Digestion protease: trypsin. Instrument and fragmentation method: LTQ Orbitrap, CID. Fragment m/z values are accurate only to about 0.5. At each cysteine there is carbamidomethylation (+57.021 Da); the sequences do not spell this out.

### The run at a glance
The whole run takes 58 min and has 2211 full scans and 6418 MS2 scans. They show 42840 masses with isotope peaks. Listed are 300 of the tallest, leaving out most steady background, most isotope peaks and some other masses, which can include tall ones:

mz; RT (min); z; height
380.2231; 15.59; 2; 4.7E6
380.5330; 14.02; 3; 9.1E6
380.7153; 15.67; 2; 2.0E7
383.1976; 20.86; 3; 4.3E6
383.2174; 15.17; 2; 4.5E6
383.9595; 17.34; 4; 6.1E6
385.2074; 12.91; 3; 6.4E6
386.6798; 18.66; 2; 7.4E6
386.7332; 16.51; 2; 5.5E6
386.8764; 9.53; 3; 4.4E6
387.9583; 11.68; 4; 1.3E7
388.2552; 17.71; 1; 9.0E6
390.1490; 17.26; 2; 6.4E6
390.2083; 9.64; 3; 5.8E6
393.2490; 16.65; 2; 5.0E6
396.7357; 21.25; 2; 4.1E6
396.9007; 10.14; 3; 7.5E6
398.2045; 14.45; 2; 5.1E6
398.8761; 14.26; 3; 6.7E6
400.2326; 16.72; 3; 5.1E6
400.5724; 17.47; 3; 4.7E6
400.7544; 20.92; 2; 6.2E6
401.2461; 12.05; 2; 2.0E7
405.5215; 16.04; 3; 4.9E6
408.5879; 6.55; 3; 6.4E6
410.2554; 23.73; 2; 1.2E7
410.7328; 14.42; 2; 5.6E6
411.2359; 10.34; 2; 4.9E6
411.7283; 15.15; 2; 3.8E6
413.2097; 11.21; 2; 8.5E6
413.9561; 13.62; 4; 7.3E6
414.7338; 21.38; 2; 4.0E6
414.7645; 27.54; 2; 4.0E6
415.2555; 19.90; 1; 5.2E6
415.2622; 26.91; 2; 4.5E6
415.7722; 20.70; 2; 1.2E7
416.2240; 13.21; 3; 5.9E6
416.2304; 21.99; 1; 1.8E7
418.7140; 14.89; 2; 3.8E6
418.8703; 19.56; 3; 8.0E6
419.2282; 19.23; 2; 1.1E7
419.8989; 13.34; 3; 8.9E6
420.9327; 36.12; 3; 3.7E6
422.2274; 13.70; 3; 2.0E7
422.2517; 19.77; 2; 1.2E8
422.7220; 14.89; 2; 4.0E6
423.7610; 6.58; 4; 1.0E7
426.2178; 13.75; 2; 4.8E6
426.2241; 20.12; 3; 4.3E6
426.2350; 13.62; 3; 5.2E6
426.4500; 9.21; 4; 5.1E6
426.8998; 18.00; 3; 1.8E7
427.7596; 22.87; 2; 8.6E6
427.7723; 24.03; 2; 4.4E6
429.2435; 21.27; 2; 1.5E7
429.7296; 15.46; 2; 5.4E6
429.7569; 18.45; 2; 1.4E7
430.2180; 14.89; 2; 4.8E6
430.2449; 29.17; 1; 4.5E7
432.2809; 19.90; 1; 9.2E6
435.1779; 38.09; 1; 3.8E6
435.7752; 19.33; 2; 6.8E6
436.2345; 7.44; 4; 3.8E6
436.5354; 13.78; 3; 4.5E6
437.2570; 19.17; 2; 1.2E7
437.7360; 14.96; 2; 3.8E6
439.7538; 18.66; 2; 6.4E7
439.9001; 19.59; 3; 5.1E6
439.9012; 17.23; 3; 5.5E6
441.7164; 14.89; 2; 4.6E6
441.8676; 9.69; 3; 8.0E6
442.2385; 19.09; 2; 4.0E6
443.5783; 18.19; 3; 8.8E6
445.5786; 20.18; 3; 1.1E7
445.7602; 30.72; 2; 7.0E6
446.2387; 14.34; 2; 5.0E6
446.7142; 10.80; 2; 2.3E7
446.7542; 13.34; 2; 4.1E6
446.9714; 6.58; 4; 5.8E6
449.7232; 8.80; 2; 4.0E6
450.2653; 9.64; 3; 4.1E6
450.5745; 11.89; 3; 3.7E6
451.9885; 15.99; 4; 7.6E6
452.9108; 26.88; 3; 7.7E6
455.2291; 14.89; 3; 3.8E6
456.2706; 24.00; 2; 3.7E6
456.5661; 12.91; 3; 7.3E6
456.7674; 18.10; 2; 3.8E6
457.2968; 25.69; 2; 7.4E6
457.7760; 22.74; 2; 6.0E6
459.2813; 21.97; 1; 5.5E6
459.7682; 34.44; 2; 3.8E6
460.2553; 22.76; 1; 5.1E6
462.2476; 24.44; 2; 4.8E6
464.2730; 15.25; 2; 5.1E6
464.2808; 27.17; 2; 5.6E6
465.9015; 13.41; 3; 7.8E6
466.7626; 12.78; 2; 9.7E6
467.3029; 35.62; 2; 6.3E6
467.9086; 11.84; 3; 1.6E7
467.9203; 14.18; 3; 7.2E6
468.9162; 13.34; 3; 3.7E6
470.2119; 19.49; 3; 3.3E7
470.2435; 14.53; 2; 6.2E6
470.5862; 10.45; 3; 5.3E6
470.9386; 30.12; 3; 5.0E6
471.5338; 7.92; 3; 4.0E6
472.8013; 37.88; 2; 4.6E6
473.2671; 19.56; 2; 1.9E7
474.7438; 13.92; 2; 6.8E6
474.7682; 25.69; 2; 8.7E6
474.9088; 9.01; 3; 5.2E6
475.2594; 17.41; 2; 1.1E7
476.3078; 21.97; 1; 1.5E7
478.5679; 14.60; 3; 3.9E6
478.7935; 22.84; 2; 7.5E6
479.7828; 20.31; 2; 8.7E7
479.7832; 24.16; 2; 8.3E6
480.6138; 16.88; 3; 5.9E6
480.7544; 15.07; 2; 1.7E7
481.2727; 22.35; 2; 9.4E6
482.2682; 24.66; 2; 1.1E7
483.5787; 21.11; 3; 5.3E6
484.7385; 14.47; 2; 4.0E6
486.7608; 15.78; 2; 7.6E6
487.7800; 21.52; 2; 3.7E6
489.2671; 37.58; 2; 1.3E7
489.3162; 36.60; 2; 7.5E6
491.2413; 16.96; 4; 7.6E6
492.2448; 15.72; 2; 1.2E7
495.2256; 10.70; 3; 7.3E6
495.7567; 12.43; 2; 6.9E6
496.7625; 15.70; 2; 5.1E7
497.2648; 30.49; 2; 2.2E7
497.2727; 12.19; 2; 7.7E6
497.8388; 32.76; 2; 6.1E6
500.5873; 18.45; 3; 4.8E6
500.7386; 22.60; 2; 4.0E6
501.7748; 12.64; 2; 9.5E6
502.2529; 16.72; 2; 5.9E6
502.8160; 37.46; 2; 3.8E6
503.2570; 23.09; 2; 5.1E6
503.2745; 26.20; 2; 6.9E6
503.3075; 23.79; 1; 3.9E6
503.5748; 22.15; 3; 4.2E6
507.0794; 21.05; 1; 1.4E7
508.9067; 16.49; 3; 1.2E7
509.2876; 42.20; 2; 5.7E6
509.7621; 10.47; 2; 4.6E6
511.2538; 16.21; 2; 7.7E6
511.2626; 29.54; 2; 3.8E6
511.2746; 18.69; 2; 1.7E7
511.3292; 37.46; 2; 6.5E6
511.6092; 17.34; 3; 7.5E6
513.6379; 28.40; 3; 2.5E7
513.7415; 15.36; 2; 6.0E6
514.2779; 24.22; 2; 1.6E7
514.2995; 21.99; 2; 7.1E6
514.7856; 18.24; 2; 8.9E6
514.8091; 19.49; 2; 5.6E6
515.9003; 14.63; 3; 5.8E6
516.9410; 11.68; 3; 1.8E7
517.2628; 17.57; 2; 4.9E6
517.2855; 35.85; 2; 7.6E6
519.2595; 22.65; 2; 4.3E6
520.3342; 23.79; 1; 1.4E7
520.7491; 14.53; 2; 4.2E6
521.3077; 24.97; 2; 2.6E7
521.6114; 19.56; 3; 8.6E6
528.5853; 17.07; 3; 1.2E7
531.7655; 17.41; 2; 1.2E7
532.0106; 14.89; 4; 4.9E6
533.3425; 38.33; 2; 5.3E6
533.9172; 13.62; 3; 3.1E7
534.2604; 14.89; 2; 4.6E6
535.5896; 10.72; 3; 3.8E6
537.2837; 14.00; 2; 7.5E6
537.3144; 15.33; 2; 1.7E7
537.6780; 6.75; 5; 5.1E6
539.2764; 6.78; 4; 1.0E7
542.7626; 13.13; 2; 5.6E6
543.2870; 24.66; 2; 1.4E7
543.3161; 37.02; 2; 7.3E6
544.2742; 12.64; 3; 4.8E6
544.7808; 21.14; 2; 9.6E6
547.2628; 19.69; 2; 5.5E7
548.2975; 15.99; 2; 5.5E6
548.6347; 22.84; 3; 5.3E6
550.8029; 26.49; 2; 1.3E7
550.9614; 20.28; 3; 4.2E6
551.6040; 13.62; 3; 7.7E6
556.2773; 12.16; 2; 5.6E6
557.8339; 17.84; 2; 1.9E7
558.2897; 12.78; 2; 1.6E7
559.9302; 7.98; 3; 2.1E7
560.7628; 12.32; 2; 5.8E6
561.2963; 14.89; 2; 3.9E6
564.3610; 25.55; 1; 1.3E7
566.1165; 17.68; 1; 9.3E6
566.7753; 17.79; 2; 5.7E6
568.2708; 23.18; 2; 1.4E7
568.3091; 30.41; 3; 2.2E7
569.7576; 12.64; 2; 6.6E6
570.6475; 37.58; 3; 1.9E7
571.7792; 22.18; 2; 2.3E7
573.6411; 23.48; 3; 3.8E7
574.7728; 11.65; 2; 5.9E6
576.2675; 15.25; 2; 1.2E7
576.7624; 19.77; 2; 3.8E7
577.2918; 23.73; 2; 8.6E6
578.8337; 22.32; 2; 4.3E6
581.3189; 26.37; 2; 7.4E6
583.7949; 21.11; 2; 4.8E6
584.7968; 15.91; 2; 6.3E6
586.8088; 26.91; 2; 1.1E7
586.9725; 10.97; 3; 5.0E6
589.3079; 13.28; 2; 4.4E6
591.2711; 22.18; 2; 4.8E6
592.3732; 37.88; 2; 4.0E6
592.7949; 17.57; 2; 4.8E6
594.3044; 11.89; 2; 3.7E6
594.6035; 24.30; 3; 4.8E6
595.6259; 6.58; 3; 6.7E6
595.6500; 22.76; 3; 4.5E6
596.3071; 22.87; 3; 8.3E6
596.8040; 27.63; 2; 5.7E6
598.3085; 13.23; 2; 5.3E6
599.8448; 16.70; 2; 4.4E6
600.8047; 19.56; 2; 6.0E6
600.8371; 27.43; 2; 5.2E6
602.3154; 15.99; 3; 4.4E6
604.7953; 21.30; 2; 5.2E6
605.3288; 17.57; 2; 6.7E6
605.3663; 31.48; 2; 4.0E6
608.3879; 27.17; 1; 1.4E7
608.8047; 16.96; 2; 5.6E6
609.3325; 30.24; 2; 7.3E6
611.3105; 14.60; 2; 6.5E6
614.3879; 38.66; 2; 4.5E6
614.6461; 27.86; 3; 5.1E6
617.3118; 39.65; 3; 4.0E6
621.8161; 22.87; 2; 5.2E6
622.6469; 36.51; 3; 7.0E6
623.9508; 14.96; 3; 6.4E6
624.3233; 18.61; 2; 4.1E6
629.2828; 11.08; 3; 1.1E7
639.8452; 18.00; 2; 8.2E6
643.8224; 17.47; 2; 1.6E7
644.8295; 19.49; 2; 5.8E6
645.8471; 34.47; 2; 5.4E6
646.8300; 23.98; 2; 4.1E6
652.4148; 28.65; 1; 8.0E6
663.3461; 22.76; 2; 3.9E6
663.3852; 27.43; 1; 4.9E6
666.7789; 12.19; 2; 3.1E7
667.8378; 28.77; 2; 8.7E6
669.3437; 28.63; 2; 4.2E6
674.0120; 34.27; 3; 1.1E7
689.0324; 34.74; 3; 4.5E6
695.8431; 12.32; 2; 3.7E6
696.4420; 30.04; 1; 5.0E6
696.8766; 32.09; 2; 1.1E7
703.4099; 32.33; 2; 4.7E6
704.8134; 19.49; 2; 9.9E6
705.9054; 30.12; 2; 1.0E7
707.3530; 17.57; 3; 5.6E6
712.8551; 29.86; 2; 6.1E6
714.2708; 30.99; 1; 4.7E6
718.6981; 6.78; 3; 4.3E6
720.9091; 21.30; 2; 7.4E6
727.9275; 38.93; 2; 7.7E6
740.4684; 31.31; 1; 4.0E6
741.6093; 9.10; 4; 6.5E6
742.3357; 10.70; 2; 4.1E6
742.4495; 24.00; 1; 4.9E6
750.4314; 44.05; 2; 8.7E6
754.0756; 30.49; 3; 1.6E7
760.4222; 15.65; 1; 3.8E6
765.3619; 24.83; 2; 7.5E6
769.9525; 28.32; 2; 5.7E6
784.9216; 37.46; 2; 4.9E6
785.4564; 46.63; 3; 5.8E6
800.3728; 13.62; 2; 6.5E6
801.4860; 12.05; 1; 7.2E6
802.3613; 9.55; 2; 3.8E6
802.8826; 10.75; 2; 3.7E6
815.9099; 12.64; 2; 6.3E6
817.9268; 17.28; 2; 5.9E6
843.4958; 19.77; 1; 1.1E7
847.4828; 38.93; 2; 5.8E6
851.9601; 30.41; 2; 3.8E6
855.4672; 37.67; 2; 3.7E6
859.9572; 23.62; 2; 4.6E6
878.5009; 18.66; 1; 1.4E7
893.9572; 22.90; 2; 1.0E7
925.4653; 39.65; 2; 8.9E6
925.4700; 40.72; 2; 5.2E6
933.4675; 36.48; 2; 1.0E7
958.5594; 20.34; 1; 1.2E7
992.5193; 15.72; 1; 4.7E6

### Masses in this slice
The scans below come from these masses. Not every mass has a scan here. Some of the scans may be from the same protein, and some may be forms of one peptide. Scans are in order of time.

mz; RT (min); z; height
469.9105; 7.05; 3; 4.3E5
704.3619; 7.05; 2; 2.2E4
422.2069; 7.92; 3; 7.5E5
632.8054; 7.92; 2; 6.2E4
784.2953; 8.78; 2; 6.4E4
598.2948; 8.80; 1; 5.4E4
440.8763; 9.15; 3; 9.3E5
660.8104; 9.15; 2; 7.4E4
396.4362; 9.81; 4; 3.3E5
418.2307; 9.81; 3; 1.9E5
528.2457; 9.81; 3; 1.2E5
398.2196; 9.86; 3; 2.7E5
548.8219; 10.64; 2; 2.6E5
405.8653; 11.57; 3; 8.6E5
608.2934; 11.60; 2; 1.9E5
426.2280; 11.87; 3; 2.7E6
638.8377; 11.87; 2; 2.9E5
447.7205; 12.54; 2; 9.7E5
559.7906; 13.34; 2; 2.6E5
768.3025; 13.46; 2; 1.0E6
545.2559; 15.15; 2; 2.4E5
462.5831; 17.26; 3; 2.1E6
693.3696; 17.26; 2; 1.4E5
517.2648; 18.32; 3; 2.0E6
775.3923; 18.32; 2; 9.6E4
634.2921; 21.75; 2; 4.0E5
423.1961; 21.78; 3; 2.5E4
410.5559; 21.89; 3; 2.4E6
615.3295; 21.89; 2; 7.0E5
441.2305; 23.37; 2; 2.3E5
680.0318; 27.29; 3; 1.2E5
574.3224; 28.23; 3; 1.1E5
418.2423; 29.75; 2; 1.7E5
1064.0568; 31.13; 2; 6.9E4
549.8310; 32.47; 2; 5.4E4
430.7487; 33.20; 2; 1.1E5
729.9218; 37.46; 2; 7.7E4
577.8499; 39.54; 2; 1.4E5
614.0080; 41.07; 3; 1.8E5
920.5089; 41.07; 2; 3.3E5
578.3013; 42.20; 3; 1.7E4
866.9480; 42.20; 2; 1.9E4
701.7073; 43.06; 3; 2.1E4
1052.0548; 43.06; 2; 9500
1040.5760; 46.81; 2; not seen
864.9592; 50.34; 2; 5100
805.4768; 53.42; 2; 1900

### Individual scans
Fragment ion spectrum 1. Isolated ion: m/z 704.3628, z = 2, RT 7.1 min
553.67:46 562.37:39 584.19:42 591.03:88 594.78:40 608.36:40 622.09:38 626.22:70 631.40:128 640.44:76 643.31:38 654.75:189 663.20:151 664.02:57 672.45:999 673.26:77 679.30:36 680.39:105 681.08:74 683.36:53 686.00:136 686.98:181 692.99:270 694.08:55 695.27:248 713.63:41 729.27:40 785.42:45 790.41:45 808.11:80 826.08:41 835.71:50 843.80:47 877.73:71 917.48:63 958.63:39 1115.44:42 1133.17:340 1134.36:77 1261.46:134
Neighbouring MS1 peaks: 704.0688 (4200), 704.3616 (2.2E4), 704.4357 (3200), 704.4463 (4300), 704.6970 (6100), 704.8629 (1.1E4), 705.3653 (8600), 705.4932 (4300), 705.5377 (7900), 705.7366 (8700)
Potential peptides:
1. VGAGSEVEM[+15.9949]KEKK: 0.99
Fragment matches:
- 591.03: y10 2+
- 626.22: y11 2+
- 631.40: b12 2+
- 654.75: y12 2+
- 679.30: y5
- 695.27: precursor-H2O 2+
- 729.27: b8
- 808.11: y6
- 1133.17: b11
- 1134.36: b11 iso1
- 1261.46: b12

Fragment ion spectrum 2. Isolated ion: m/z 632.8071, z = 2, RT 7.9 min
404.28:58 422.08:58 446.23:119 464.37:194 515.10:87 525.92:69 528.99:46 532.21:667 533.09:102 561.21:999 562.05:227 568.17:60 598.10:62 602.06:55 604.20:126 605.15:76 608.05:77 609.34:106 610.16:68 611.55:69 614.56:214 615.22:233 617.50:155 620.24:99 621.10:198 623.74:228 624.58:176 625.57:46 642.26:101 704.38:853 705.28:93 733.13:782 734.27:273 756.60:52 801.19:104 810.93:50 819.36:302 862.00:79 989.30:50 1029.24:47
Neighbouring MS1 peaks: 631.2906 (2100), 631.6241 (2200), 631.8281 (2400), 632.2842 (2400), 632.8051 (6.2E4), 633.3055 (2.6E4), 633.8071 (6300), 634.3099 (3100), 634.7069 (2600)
Potential peptides:
1. FAARN[+0.9840]GDQQTR: 0.99
Fragment matches:
- 404.28: y3
- 446.23: b4
- 532.21: y4
- 533.09: y4 iso1
- 561.21: b5
- 562.05: b5 iso1
- 623.74: precursor-H2O 2+
- 704.38: y6
- 705.28: y6 iso1
- 733.13: b7
- 734.27: b7 iso1
- 819.36: y7
- 989.30: b9

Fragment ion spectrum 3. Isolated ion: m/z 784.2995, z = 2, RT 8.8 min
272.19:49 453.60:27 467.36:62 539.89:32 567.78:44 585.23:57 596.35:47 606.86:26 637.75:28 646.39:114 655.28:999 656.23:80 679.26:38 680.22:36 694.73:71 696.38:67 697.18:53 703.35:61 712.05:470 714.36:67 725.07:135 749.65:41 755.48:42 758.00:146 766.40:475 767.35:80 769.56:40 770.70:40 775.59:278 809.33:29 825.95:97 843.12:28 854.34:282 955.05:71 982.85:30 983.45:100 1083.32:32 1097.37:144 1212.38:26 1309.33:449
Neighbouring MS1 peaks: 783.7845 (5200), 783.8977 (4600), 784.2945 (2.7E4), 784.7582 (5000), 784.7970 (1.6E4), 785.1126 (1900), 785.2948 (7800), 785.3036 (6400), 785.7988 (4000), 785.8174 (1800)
Potential peptides:
1. GSNPDNEEEEM[+31.9898]ER: 0.85
2. anything else: 0.15
Fragment matches:
- 467.36: y3
- 585.23: b6
- 596.35: y4
- 606.86: y9 2+
- 646.39: y10-H2O 2+
- 655.28: y10 2+
- 696.38: b7-H2O
- 703.35: y11-H2O 2+
- 712.05: y11 2+
- 714.36: b7
- 725.07: y5
- 775.59: precursor-H2O 2+
- 854.34: y6
- 983.45: y7
- 1083.32: b10-H2O
- 1097.37: y8
- 1212.38: y9
- 1309.33: y10

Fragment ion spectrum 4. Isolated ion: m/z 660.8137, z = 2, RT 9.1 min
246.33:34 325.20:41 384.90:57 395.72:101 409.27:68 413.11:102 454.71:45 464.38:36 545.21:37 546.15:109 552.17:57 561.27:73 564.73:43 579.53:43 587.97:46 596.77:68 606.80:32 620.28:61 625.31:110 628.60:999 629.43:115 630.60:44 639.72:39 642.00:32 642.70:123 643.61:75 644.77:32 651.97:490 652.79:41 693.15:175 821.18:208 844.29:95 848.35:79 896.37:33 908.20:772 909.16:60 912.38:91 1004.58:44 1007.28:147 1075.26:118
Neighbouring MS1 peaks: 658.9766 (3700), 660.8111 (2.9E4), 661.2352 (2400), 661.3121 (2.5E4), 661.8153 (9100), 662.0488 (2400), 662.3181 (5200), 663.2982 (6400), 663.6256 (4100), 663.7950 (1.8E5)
Potential peptides:
1. AGANVSQM[+15.9949]HYAR: 0.99
Fragment matches:
- 409.27: y3
- 413.11: b5
- 454.71: y7 2+
- 546.15: y4
- 561.27: y9 2+
- 596.77: y10 2+
- 625.31: y11 2+
- 651.97: precursor-H2O 2+
- 693.15: y5
- 821.18: y6
- 908.20: y7
- 909.16: y7 iso1
- 912.38: b9
- 1007.28: y8
- 1075.26: b10

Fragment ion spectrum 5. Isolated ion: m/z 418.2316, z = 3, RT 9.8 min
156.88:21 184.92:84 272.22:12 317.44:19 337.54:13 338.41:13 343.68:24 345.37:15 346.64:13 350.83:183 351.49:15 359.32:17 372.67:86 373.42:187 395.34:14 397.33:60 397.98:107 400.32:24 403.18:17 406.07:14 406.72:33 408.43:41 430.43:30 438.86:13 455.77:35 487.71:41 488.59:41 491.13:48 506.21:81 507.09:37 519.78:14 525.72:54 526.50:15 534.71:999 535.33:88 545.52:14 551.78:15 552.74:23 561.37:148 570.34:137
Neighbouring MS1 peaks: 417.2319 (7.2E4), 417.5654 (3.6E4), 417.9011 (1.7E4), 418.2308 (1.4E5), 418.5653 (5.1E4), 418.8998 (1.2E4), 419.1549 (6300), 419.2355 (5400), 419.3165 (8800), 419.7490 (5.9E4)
Potential peptides:
1. LSAASHQQALAR: 0.90
Fragment matches:
- 561.37: y11-H2O 2+
- 570.34: y11 2+

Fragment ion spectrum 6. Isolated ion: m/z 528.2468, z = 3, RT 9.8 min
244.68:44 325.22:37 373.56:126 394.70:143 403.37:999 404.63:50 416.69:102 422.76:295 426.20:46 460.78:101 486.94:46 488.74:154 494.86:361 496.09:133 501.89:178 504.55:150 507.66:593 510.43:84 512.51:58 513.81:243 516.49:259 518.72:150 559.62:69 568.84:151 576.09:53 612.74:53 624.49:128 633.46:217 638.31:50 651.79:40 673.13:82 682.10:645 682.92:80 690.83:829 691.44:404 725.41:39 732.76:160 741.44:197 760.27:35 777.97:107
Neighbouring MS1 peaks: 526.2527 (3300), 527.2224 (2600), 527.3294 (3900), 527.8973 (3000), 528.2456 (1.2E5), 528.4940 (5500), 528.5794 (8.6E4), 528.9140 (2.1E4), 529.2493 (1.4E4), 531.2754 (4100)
Potential peptides:
1. TTDEESDGFRRGGR: 0.99
Fragment matches:
- 403.37: y7 2+
- 422.76: y11 3+
- 460.78: y8 2+
- 494.86: y13 3+
- 504.55: y9 2+
- 568.84: y10 2+
- 576.09: b5
- 624.49: y11-H2O 2+
- 633.46: y11 2+
- 690.83: y12 2+
- 741.44: y13 2+
- 760.27: b7-H2O

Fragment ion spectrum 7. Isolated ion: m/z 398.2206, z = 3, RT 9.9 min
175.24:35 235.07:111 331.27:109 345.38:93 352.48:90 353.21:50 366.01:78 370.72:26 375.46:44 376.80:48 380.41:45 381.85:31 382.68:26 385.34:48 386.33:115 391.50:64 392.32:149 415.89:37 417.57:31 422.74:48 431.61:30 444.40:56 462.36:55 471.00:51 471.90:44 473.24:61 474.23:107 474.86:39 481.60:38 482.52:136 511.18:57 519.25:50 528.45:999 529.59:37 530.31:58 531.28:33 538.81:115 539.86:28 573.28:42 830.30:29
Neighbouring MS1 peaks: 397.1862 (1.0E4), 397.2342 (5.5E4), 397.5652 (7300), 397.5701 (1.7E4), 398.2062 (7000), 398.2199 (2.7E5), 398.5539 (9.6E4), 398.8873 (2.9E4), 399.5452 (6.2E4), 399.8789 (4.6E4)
Potential peptides:
1. HPQKEELGVR: 0.99
Fragment matches:
- 175.24: y1
- 235.07: b2
- 331.27: y3
- 345.38: b3-H2O
- 375.46: b6 2+
- 392.32: precursor-H2O 3+
- 415.89: y7 2+
- 444.40: y4
- 473.24: b4-H2O
- 474.23: b4-NH3
- 528.45: y9 2+
- 573.28: y5

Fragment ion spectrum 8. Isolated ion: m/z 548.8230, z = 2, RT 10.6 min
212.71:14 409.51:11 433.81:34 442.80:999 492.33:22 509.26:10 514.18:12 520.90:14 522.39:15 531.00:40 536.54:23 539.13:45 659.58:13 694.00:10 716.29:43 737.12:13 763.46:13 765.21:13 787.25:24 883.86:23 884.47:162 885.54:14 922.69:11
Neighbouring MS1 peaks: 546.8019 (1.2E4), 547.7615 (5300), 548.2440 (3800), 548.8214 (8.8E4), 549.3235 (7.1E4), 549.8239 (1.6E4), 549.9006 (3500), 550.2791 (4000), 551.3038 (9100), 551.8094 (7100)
Potential peptides:
1. LVPAGPADKTK: 0.95
Fragment matches:
- 433.81: y9-H2O 2+
- 442.80: y9 2+
- 492.33: y10 2+
- 716.29: y7
- 787.25: y8
- 884.47: y9
- 885.54: y9 iso1

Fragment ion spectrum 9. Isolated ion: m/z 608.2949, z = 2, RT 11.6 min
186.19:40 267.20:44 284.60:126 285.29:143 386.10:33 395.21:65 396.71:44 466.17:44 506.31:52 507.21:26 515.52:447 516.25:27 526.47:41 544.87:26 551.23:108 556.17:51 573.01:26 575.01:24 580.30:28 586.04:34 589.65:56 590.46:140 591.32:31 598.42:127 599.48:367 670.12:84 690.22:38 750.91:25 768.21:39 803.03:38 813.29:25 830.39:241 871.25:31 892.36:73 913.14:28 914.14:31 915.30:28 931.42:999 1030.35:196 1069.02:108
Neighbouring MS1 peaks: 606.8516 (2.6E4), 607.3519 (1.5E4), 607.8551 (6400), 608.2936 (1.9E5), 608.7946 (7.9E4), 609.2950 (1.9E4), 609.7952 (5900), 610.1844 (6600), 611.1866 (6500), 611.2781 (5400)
Potential peptides:
1. NAVTCGSIEHK: 0.99
Fragment matches:
- 186.19: b2
- 285.29: b3
- 386.10: b4
- 395.21: y3-H2O
- 466.17: y8 2+
- 515.52: y9 2+
- 551.23: y10 2+
- 599.48: precursor-H2O 2+
- 670.12: y6
- 690.22: b7
- 813.29: y7-NH3
- 830.39: y7
- 931.42: y8
- 1030.35: y9

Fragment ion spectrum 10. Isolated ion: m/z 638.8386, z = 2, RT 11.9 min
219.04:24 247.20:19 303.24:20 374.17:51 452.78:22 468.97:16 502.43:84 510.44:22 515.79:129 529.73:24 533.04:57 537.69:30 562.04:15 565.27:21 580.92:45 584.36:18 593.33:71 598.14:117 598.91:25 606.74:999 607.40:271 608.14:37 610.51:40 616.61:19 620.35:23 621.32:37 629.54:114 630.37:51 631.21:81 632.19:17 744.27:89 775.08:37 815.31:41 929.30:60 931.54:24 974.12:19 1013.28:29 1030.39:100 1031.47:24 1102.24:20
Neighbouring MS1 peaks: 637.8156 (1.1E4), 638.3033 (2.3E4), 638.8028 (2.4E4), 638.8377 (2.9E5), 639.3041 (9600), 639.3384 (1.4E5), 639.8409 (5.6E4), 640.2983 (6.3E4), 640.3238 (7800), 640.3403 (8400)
Potential peptides:
1. M[+15.9949]VTNAIEKAQR: 0.99
Fragment matches:
- 219.04: a2
- 374.17: y3
- 515.79: y9 2+
- 533.04: b5
- 565.27: y10 2+
- 629.54: precursor-H2O 2+
- 631.21: y5
- 632.19: y5 iso1
- 744.27: y6
- 775.08: b7
- 815.31: y7
- 929.30: y8
- 1030.39: y9
- 1031.47: y9 iso1

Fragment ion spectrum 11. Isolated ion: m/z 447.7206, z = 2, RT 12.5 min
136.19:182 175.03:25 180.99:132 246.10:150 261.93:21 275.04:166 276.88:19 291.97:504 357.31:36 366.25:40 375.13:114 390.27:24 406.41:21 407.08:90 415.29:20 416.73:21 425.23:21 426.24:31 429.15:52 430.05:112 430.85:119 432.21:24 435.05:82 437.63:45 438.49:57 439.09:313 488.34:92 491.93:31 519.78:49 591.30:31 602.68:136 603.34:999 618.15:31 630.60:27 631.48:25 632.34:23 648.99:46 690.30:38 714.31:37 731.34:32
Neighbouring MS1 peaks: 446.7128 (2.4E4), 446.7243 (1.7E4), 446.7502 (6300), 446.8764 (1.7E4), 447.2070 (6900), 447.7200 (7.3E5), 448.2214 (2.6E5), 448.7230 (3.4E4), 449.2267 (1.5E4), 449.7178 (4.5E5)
Potential peptides:
1. YQDIEAR: 0.90
2. QYDIEAR: 0.05
Fragment matches under the best match:
- 175.03: y1
- 246.10: y2
- 275.04: b2-NH3
- 291.97: b2
- 366.25: y6 2+
- 375.13: y3
- 390.27: b3-NH3
- 407.08: b3
- 439.09: precursor-H2O 2+
- 488.34: y4
- 603.34: y5
- 714.31: y6-NH3
- 731.34: y6

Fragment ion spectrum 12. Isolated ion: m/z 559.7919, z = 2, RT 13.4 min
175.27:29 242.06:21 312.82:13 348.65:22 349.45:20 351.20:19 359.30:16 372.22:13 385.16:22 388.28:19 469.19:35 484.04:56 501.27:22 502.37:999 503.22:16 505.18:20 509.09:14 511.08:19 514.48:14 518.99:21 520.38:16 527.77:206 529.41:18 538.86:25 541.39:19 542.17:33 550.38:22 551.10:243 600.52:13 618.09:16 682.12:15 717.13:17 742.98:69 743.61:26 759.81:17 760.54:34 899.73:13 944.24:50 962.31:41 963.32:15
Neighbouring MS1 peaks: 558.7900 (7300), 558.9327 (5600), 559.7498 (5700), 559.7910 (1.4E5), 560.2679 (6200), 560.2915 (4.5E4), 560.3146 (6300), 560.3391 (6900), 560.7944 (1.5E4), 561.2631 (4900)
Potential peptides:
1. DSGVCVVARR: 0.90
Fragment matches:
- 242.06: b3-H2O
- 385.16: y3-NH3
- 502.37: y9 2+
- 518.99: b5
- 944.24: b9

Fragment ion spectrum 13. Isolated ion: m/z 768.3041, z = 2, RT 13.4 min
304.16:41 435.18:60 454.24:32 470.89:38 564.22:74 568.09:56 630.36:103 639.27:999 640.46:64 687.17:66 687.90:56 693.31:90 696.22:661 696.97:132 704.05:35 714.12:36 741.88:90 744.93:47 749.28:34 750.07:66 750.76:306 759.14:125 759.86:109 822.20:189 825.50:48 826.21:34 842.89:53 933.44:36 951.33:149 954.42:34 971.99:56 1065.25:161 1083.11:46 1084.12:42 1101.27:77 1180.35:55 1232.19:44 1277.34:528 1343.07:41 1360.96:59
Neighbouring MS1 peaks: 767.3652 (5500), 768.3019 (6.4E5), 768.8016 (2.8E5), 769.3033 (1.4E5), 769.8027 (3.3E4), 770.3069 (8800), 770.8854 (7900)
Against scan 3, this peptide measures about 31.99 Da lighter. The peaks in common include that scan's b7. Shifted by that mass: that scan's y3 to 435.18, y4 to 564.22, y5 to 693.31, y6 to 822.20, y7 to 951.33.
Potential peptides:
1. GSNPDNEEEEMER: 0.99
Fragment matches:
- 304.16: y2
- 435.18: y3
- 470.89: b5
- 564.22: y4
- 568.09: b6-NH3
- 630.36: y10-H2O 2+
- 639.27: y10 2+
- 687.17: y11-H2O 2+
- 693.31: y5
- 696.22: y11 2+ or b7-H2O
- 714.12: b7
- 759.14: precursor-H2O 2+
- 822.20: y6
- 826.21: b8-NH3
- 933.44: y7-H2O
- 951.33: y7
- 954.42: b9-H2O
- 1065.25: y8
- 1101.27: b10
- 1180.35: y9
- 1232.19: b11
- 1277.34: y10

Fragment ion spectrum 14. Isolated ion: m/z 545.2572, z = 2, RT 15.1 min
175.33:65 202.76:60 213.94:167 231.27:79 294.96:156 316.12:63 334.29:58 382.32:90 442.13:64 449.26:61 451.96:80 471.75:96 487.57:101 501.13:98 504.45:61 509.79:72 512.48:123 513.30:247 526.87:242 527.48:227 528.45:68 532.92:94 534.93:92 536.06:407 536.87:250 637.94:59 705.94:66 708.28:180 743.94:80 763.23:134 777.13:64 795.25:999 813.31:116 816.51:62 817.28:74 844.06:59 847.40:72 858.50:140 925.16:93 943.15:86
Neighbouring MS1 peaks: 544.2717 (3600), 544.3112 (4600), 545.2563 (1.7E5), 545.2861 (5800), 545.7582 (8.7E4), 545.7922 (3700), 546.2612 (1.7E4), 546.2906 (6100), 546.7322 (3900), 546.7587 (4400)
Potential peptides:
1. FM[+15.9949]SGNQYVK: 0.99
Fragment matches:
- 294.96: b2
- 471.75: y8 2+
- 534.93: b5-H2O
- 536.06: precursor-H2O 2+
- 708.28: y6
- 777.13: y7-H2O
- 795.25: y7
- 844.06: b7
- 925.16: b8-H2O or y8-NH3
- 943.15: b8

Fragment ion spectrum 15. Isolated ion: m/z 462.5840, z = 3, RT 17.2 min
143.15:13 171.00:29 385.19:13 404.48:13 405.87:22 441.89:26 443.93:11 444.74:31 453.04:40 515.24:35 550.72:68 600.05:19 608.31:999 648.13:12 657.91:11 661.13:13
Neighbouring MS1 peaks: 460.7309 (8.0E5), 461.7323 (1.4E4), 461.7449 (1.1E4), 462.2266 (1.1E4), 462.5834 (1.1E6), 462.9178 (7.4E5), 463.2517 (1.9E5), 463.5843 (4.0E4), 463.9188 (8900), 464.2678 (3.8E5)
Potential peptides:
1. AVDAM[+15.9949]IPVGRGQR: 0.99
Fragment matches:
- 171.00: b2
- 405.87: y11 3+
- 441.89: y8 2+
- 515.24: y9 2+
- 550.72: y10 2+
- 608.31: y11 2+

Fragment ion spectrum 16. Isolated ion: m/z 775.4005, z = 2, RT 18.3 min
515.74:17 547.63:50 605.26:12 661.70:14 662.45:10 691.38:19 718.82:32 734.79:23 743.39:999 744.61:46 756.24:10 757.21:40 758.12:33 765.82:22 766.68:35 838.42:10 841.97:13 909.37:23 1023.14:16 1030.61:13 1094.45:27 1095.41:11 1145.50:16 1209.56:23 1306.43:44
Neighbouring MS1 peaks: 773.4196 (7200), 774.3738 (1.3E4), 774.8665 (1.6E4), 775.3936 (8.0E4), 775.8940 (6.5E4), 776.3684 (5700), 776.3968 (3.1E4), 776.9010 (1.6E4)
Potential peptides:
1. INIDANAM[+15.9949]YRQPK: 0.99
Fragment matches:
- 547.63: y9 2+
- 691.38: y5
- 718.82: y12 2+
- 909.37: y7
- 1094.45: y9
- 1095.41: y9 iso1
- 1209.56: y10
- 1306.43: b11

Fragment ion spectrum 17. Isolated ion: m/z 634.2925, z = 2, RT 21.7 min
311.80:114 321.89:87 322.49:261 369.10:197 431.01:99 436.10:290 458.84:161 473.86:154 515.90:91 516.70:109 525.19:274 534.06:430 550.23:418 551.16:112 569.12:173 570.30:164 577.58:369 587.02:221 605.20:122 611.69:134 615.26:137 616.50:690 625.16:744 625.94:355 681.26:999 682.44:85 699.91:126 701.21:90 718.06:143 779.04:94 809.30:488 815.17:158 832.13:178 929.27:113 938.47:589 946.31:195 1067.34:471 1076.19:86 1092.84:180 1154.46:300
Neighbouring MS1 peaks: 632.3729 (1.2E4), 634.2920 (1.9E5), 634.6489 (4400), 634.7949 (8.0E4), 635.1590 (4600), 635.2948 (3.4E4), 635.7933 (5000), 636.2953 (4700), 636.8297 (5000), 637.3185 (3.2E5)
Potential peptides:
1. ITEDQMNNFR: 0.98
Fragment matches:
- 321.89: y2
- 431.01: a4
- 436.10: y3
- 550.23: y4
- 551.16: y4 iso1
- 569.12: b5-H2O
- 577.58: y9 2+
- 587.02: b5
- 625.16: precursor-H2O 2+
- 681.26: y5
- 682.44: y5 iso1
- 701.21: b6-NH3
- 718.06: b6
- 809.30: y6
- 815.17: b7-NH3
- 832.13: b7
- 929.27: b8-NH3
- 946.31: b8
- 1154.46: y9

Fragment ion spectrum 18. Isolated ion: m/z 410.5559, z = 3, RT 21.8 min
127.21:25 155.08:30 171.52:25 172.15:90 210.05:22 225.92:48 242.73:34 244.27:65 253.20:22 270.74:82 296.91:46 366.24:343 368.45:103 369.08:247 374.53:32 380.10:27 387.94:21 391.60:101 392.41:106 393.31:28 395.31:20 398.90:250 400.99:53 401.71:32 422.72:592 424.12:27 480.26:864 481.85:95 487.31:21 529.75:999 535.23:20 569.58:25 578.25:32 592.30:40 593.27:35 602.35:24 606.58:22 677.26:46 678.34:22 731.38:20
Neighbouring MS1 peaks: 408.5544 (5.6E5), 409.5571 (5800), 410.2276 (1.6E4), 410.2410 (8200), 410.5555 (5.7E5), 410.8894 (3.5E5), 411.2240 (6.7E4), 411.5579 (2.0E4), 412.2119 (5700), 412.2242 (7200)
Potential peptides:
1. GNVDIEDLRAK: 0.99
Fragment matches:
- 155.08: b2-NH3
- 172.15: b2
- 253.20: b3-H2O
- 366.24: y6 2+
- 369.08: b4-NH3
- 391.60: y10 3+
- 422.72: y7 2+
- 480.26: y8 2+
- 487.31: y4
- 529.75: y9 2+
- 602.35: y5
- 731.38: y6

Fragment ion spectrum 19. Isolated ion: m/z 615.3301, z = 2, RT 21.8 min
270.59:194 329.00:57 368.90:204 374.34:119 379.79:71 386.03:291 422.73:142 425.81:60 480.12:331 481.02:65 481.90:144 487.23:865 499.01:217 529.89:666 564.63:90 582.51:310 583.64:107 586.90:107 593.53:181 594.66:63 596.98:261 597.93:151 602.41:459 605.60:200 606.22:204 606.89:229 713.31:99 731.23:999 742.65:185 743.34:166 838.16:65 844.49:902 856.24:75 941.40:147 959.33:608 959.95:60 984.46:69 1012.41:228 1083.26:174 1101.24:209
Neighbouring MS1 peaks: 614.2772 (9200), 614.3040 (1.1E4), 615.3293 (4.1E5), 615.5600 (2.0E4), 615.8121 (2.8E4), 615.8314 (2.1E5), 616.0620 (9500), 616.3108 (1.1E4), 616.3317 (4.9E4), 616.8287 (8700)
The same neutral mass as scan 18, in a different charge state and at about the same time. The peaks in common include that scan's y4, y5, y6, y7 2+, y8 2+ and y9 2+.
Potential peptides:
1. GNVDIEDLRAK: 0.99
Fragment matches:
- 368.90: b4-NH3
- 374.34: y3
- 386.03: b4
- 422.73: y7 2+
- 480.12: y8 2+
- 487.23: y4
- 499.01: b5
- 529.89: y9 2+
- 586.90: y10 2+
- 602.41: y5
- 606.22: precursor-H2O 2+
- 713.31: y6-H2O
- 731.23: y6
- 743.34: b7
- 838.16: b8-H2O
- 844.49: y7
- 856.24: b8
- 941.40: y8-H2O
- 959.33: y8
- 984.46: a9
- 1012.41: b9
- 1083.26: b10

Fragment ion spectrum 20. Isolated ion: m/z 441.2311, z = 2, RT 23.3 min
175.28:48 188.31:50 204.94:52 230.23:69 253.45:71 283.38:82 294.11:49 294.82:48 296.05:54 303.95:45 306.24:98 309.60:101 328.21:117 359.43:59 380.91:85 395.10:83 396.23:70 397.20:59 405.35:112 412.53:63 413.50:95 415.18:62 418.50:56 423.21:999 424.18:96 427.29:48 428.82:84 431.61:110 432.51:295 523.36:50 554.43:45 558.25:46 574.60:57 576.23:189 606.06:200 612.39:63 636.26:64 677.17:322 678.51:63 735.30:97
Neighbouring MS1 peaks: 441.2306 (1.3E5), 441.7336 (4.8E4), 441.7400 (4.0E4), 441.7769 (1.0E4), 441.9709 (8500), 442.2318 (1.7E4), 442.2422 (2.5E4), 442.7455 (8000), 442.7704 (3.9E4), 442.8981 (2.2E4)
Potential peptides:
1. FKATQTW: 0.25
2. anything else: 0.75
Fragment matches:
- 204.94: y1
- 306.24: y2
- 558.25: b5-H2O
- 576.23: b5
- 606.06: y5
- 677.17: b6

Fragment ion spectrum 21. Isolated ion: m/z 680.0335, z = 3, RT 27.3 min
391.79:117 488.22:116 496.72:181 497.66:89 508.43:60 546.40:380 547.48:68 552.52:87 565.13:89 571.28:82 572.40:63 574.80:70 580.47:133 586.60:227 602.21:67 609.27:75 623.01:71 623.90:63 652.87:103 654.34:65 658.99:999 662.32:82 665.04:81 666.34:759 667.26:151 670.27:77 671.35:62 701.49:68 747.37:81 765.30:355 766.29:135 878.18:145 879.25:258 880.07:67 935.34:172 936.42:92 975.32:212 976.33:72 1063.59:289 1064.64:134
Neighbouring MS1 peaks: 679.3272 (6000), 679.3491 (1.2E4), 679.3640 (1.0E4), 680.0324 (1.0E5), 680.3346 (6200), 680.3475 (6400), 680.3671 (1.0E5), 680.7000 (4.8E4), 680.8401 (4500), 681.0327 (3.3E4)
Potential peptides:
1. [-17.0265]-QAVPTLRADKPLVGTGM[+15.9949]ER: 0.90
Fragment matches:
- 488.22: y9 2+
- 552.52: y10 2+
- 586.60: y16 3+
- 609.27: y5
- 666.34: y6
- 667.26: y6 iso1
- 765.30: y7
- 766.29: y7 iso1
- 878.18: y8
- 879.25: y16 2+
- 935.34: b9
- 936.42: b9 iso1
- 975.32: y9
- 976.33: y9 iso1
- 1063.59: b10
- 1064.64: b10 iso1

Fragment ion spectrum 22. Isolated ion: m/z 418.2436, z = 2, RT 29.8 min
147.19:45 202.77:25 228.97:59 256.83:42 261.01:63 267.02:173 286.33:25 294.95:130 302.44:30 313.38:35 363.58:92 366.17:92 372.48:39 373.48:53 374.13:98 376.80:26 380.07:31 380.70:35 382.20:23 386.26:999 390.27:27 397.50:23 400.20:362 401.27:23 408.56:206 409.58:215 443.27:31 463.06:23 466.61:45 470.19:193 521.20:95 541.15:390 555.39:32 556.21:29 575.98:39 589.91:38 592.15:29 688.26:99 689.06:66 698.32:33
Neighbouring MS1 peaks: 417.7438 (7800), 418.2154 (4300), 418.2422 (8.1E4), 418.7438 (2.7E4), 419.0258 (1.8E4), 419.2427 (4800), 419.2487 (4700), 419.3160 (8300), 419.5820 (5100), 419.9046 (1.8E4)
Potential peptides:
1. M[+15.9949]FAPLLK: 0.99
Fragment matches:
- 267.02: a2
- 294.95: b2
- 366.17: b3
- 463.06: b4
- 470.19: y4
- 541.15: y5
- 688.26: y6

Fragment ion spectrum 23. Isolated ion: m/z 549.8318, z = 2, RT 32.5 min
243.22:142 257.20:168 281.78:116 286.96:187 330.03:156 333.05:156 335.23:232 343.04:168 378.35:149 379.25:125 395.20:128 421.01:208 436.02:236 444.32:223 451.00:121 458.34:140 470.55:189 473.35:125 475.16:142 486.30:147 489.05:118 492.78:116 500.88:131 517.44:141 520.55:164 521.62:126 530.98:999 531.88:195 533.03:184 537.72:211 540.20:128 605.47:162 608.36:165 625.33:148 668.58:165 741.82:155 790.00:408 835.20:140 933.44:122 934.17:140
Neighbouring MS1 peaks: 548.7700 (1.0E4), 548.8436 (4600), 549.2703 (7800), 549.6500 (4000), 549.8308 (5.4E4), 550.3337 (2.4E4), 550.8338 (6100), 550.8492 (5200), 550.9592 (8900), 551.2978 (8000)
Potential peptides:
1. LPAIVTTDLR: 0.50
2. anything else: 0.50
Fragment matches:
- 395.20: b4
- 486.30: y4-H2O
- 605.47: y5

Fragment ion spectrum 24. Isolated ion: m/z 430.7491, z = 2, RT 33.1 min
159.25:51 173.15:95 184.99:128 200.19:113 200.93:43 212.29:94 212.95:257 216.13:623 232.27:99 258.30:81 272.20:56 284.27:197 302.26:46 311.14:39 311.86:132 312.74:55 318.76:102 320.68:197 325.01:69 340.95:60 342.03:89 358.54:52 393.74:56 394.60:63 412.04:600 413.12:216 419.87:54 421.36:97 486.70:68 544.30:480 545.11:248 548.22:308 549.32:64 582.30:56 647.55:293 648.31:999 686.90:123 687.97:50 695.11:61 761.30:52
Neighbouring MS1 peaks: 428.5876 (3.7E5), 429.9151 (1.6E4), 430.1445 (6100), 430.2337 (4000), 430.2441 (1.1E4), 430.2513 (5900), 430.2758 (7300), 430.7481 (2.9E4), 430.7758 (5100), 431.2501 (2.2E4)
Potential peptides: no confident match

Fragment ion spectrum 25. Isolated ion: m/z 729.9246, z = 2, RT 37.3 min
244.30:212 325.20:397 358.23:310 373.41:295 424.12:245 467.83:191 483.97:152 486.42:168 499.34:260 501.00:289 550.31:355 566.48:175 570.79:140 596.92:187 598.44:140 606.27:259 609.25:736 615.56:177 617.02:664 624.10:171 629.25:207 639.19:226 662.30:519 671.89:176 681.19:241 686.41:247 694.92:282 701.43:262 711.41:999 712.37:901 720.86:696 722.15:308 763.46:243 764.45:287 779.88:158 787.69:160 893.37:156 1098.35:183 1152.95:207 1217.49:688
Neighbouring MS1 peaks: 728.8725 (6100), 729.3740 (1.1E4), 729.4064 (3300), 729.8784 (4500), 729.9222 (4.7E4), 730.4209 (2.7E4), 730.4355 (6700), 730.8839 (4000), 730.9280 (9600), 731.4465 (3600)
Potential peptides: unassigned

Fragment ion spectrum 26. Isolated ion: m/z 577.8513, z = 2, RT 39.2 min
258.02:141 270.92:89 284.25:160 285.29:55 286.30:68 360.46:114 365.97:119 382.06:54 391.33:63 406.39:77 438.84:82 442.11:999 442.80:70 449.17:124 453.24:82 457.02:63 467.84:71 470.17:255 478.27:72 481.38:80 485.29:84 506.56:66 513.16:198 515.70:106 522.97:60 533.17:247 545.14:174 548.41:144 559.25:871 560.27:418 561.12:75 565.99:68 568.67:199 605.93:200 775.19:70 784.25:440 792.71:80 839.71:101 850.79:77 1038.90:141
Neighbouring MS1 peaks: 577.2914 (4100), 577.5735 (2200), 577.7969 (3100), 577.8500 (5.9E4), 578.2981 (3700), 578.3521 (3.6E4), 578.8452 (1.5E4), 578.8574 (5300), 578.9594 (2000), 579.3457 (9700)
Potential peptides:
1. LSGLPQLLSAR: 0.45
2. anything else: 0.55
Fragment matches:
- 258.02: b3
- 449.17: y8 2+
- 559.25: y5
- 560.27: y5 iso1
- 568.67: precursor-H2O 2+
- 784.25: y7

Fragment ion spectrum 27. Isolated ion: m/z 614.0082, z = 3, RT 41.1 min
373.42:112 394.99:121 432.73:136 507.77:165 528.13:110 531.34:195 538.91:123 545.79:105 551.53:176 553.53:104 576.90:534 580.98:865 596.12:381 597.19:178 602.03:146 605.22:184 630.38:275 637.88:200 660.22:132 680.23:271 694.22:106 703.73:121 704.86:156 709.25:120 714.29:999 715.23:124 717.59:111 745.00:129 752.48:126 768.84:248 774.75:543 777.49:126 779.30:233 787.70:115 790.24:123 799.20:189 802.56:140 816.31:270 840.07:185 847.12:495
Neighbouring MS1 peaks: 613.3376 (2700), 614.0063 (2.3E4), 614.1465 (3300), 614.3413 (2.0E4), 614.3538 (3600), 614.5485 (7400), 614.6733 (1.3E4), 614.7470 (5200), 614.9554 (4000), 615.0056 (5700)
Potential peptides:
1. ELGIPAVVGCGNATQLLK: 0.90
Fragment matches:
- 394.99: b4-H2O
- 531.34: y10 2+
- 580.98: b6 or y11 2+
- 602.03: y5
- 630.38: y12 2+
- 680.23: b7
- 714.29: y14 2+
- 779.30: b8
- 799.20: y16 2+
- 847.12: b17 2+

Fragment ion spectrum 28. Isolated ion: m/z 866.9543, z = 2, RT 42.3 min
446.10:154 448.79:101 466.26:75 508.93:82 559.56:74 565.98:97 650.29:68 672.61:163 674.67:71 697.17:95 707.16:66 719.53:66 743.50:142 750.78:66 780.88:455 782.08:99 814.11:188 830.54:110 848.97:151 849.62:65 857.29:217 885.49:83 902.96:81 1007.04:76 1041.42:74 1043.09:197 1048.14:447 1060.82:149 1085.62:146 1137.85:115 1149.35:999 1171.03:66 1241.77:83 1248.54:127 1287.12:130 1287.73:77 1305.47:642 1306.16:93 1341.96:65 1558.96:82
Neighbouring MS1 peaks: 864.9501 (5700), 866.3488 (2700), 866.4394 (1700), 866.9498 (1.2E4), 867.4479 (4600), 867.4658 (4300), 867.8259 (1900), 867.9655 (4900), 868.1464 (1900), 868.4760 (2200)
Potential peptides:
1. DGPSAGVTM[+15.9949]ASALLSLAR: 0.99
Fragment matches:
- 446.10: y4
- 559.56: y5
- 672.61: y6
- 743.50: y7
- 780.88: y16 2+
- 814.11: b9-H2O
- 830.54: y8
- 885.49: b10-H2O
- 1048.14: y10
- 1149.35: y11
- 1248.54: y12
- 1305.47: y13
- 1558.96: b17

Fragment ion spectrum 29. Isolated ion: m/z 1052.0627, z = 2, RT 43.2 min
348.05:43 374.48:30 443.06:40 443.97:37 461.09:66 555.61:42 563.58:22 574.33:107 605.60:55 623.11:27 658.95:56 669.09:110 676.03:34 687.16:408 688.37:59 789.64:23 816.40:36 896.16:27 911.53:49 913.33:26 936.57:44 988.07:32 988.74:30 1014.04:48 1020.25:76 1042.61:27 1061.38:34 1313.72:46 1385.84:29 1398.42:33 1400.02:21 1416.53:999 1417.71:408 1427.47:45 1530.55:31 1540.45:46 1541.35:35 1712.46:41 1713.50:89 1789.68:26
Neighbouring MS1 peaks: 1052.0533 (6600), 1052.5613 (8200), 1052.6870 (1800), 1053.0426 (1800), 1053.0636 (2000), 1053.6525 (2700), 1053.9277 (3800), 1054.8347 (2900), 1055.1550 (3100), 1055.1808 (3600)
Potential peptides:
1. LISM[+15.9949]LIPEEGSQILTASER: 0.99
Fragment matches:
- 443.06: b4-H2O
- 461.09: b4
- 574.33: b5
- 669.09: b6-H2O
- 676.03: y6
- 687.16: b6
- 913.33: b8
- 1061.38: y10
- 1398.42: y13-H2O
- 1416.53: y13
- 1417.71: y13 iso1
- 1427.47: b13
- 1540.45: b14
- 1541.35: b14 iso1
- 1789.68: y16

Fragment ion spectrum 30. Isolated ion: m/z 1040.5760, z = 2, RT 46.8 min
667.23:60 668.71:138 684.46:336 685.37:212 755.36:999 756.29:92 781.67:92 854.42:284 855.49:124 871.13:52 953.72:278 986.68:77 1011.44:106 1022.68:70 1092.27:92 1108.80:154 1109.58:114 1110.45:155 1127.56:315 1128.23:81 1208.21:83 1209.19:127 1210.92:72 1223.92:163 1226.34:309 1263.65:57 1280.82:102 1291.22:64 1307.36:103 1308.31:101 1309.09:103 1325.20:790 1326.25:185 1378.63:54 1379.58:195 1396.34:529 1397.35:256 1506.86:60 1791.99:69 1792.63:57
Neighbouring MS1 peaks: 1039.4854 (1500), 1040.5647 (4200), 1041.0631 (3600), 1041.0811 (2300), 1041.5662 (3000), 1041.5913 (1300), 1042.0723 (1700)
Potential peptides:
1. EGVQCLIGNGVVVAPDALLR: 0.90
Fragment matches:
- 667.23: y6-NH3
- 684.46: y6
- 755.36: y7
- 756.29: y7 iso1
- 854.42: y8
- 855.49: y8 iso1
- 953.72: y9
- 1011.44: b10-NH3
- 1110.45: b11-NH3
- 1127.56: b11
- 1223.92: y12
- 1226.34: b12
- 1263.65: y13-NH3
- 1280.82: y13
- 1378.63: b14-H2O
- 1379.58: b14-NH3
- 1506.86: y15
- 1792.63: b18

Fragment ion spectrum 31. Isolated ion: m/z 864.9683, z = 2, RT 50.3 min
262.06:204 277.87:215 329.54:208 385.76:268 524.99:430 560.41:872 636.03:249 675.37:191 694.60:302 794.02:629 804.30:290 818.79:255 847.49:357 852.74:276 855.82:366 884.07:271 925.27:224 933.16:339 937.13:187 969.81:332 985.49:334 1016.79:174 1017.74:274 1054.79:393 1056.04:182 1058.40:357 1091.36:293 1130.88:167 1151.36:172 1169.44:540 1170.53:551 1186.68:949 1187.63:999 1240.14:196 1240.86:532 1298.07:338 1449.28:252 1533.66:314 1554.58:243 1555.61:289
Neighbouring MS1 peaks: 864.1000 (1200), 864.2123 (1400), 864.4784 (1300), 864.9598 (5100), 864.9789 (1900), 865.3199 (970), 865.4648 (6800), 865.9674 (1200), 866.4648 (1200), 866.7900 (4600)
Potential peptides:
1. AATGIEGLDDILAGGLSR: 0.99
Fragment matches:
- 262.06: y2
- 560.41: y6
- 794.02: y16 2+
- 855.82: precursor-H2O 2+
- 1016.79: y10
- 1169.44: b12
- 1186.68: y12
- 1240.86: b13

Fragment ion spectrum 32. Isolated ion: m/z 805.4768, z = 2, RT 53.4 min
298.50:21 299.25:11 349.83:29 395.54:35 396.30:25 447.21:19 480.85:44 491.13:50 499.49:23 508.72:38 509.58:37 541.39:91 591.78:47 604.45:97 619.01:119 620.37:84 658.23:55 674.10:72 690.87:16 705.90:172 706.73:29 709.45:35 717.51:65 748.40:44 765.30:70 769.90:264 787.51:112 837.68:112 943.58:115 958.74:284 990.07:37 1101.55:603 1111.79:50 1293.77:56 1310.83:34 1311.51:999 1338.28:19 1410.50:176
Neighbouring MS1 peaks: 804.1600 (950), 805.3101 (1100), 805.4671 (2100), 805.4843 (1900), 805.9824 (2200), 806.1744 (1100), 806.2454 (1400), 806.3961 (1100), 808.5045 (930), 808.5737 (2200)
Potential peptides:
1. AQVPIPVAAFLLNEK: 0.60
2. anything else: 0.40
Fragment matches:
- 299.25: b3
- 491.13: b5-H2O
- 705.90: y13 2+
- 748.40: a8
- 769.90: y14 2+
- 1101.55: y10
- 1293.77: y12-H2O
- 1311.51: y12
- 1410.50: y13

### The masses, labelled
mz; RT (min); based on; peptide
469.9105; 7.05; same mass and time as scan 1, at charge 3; VGAGSEVEM[+15.9949]KEKK
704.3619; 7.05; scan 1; VGAGSEVEM[+15.9949]KEKK
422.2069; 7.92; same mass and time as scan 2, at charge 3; FAARN[+0.9840]GDQQTR
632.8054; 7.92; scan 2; FAARN[+0.9840]GDQQTR
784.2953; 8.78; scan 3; GSNPDNEEEEM[+31.9898]ER
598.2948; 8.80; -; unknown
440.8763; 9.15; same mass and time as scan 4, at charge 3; AGANVSQM[+15.9949]HYAR
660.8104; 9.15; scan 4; AGANVSQM[+15.9949]HYAR
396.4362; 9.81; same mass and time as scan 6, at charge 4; TTDEESDGFRRGGR
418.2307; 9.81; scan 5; LSAASHQQALAR
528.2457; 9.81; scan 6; TTDEESDGFRRGGR
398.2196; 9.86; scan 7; HPQKEELGVR
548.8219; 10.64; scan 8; LVPAGPADKTK
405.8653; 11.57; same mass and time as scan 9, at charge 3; NAVTCGSIEHK
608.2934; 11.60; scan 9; NAVTCGSIEHK
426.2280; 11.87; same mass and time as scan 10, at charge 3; M[+15.9949]VTNAIEKAQR
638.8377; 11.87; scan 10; M[+15.9949]VTNAIEKAQR
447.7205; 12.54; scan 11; YQDIEAR
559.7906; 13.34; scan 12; DSGVCVVARR
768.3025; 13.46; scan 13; GSNPDNEEEEMER
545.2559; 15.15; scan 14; FM[+15.9949]SGNQYVK
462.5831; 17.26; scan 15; AVDAM[+15.9949]IPVGRGQR
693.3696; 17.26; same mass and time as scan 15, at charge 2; AVDAM[+15.9949]IPVGRGQR
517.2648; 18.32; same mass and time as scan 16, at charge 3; INIDANAM[+15.9949]YRQPK
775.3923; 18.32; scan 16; INIDANAM[+15.9949]YRQPK
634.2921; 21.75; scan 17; ITEDQMNNFR
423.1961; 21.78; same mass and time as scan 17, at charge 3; ITEDQMNNFR
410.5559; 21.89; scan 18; GNVDIEDLRAK
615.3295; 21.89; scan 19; GNVDIEDLRAK
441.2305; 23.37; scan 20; FKATQTW (only a guess)
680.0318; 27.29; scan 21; [-17.0265]-QAVPTLRADKPLVGTGM[+15.9949]ER
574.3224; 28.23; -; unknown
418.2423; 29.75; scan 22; M[+15.9949]FAPLLK
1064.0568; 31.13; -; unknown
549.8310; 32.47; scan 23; LPAIVTTDLR (only a guess)
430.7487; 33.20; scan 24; unknown
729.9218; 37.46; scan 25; unknown
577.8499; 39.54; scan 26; LSGLPQLLSAR (only a guess)
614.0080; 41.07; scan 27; ELGIPAVVGCGNATQLLK
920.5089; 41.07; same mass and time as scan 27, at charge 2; ELGIPAVVGCGNATQLLK
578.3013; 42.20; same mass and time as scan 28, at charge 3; DGPSAGVTM[+15.9949]ASALLSLAR
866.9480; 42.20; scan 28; DGPSAGVTM[+15.9949]ASALLSLAR
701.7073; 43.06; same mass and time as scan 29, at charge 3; LISM[+15.9949]LIPEEGSQILTASER
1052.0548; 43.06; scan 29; LISM[+15.9949]LIPEEGSQILTASER
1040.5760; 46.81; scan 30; EGVQCLIGNGVVVAPDALLR
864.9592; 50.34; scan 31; AATGIEGLDDILAGGLSR
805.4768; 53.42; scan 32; AQVPIPVAAFLLNEK (uncertain)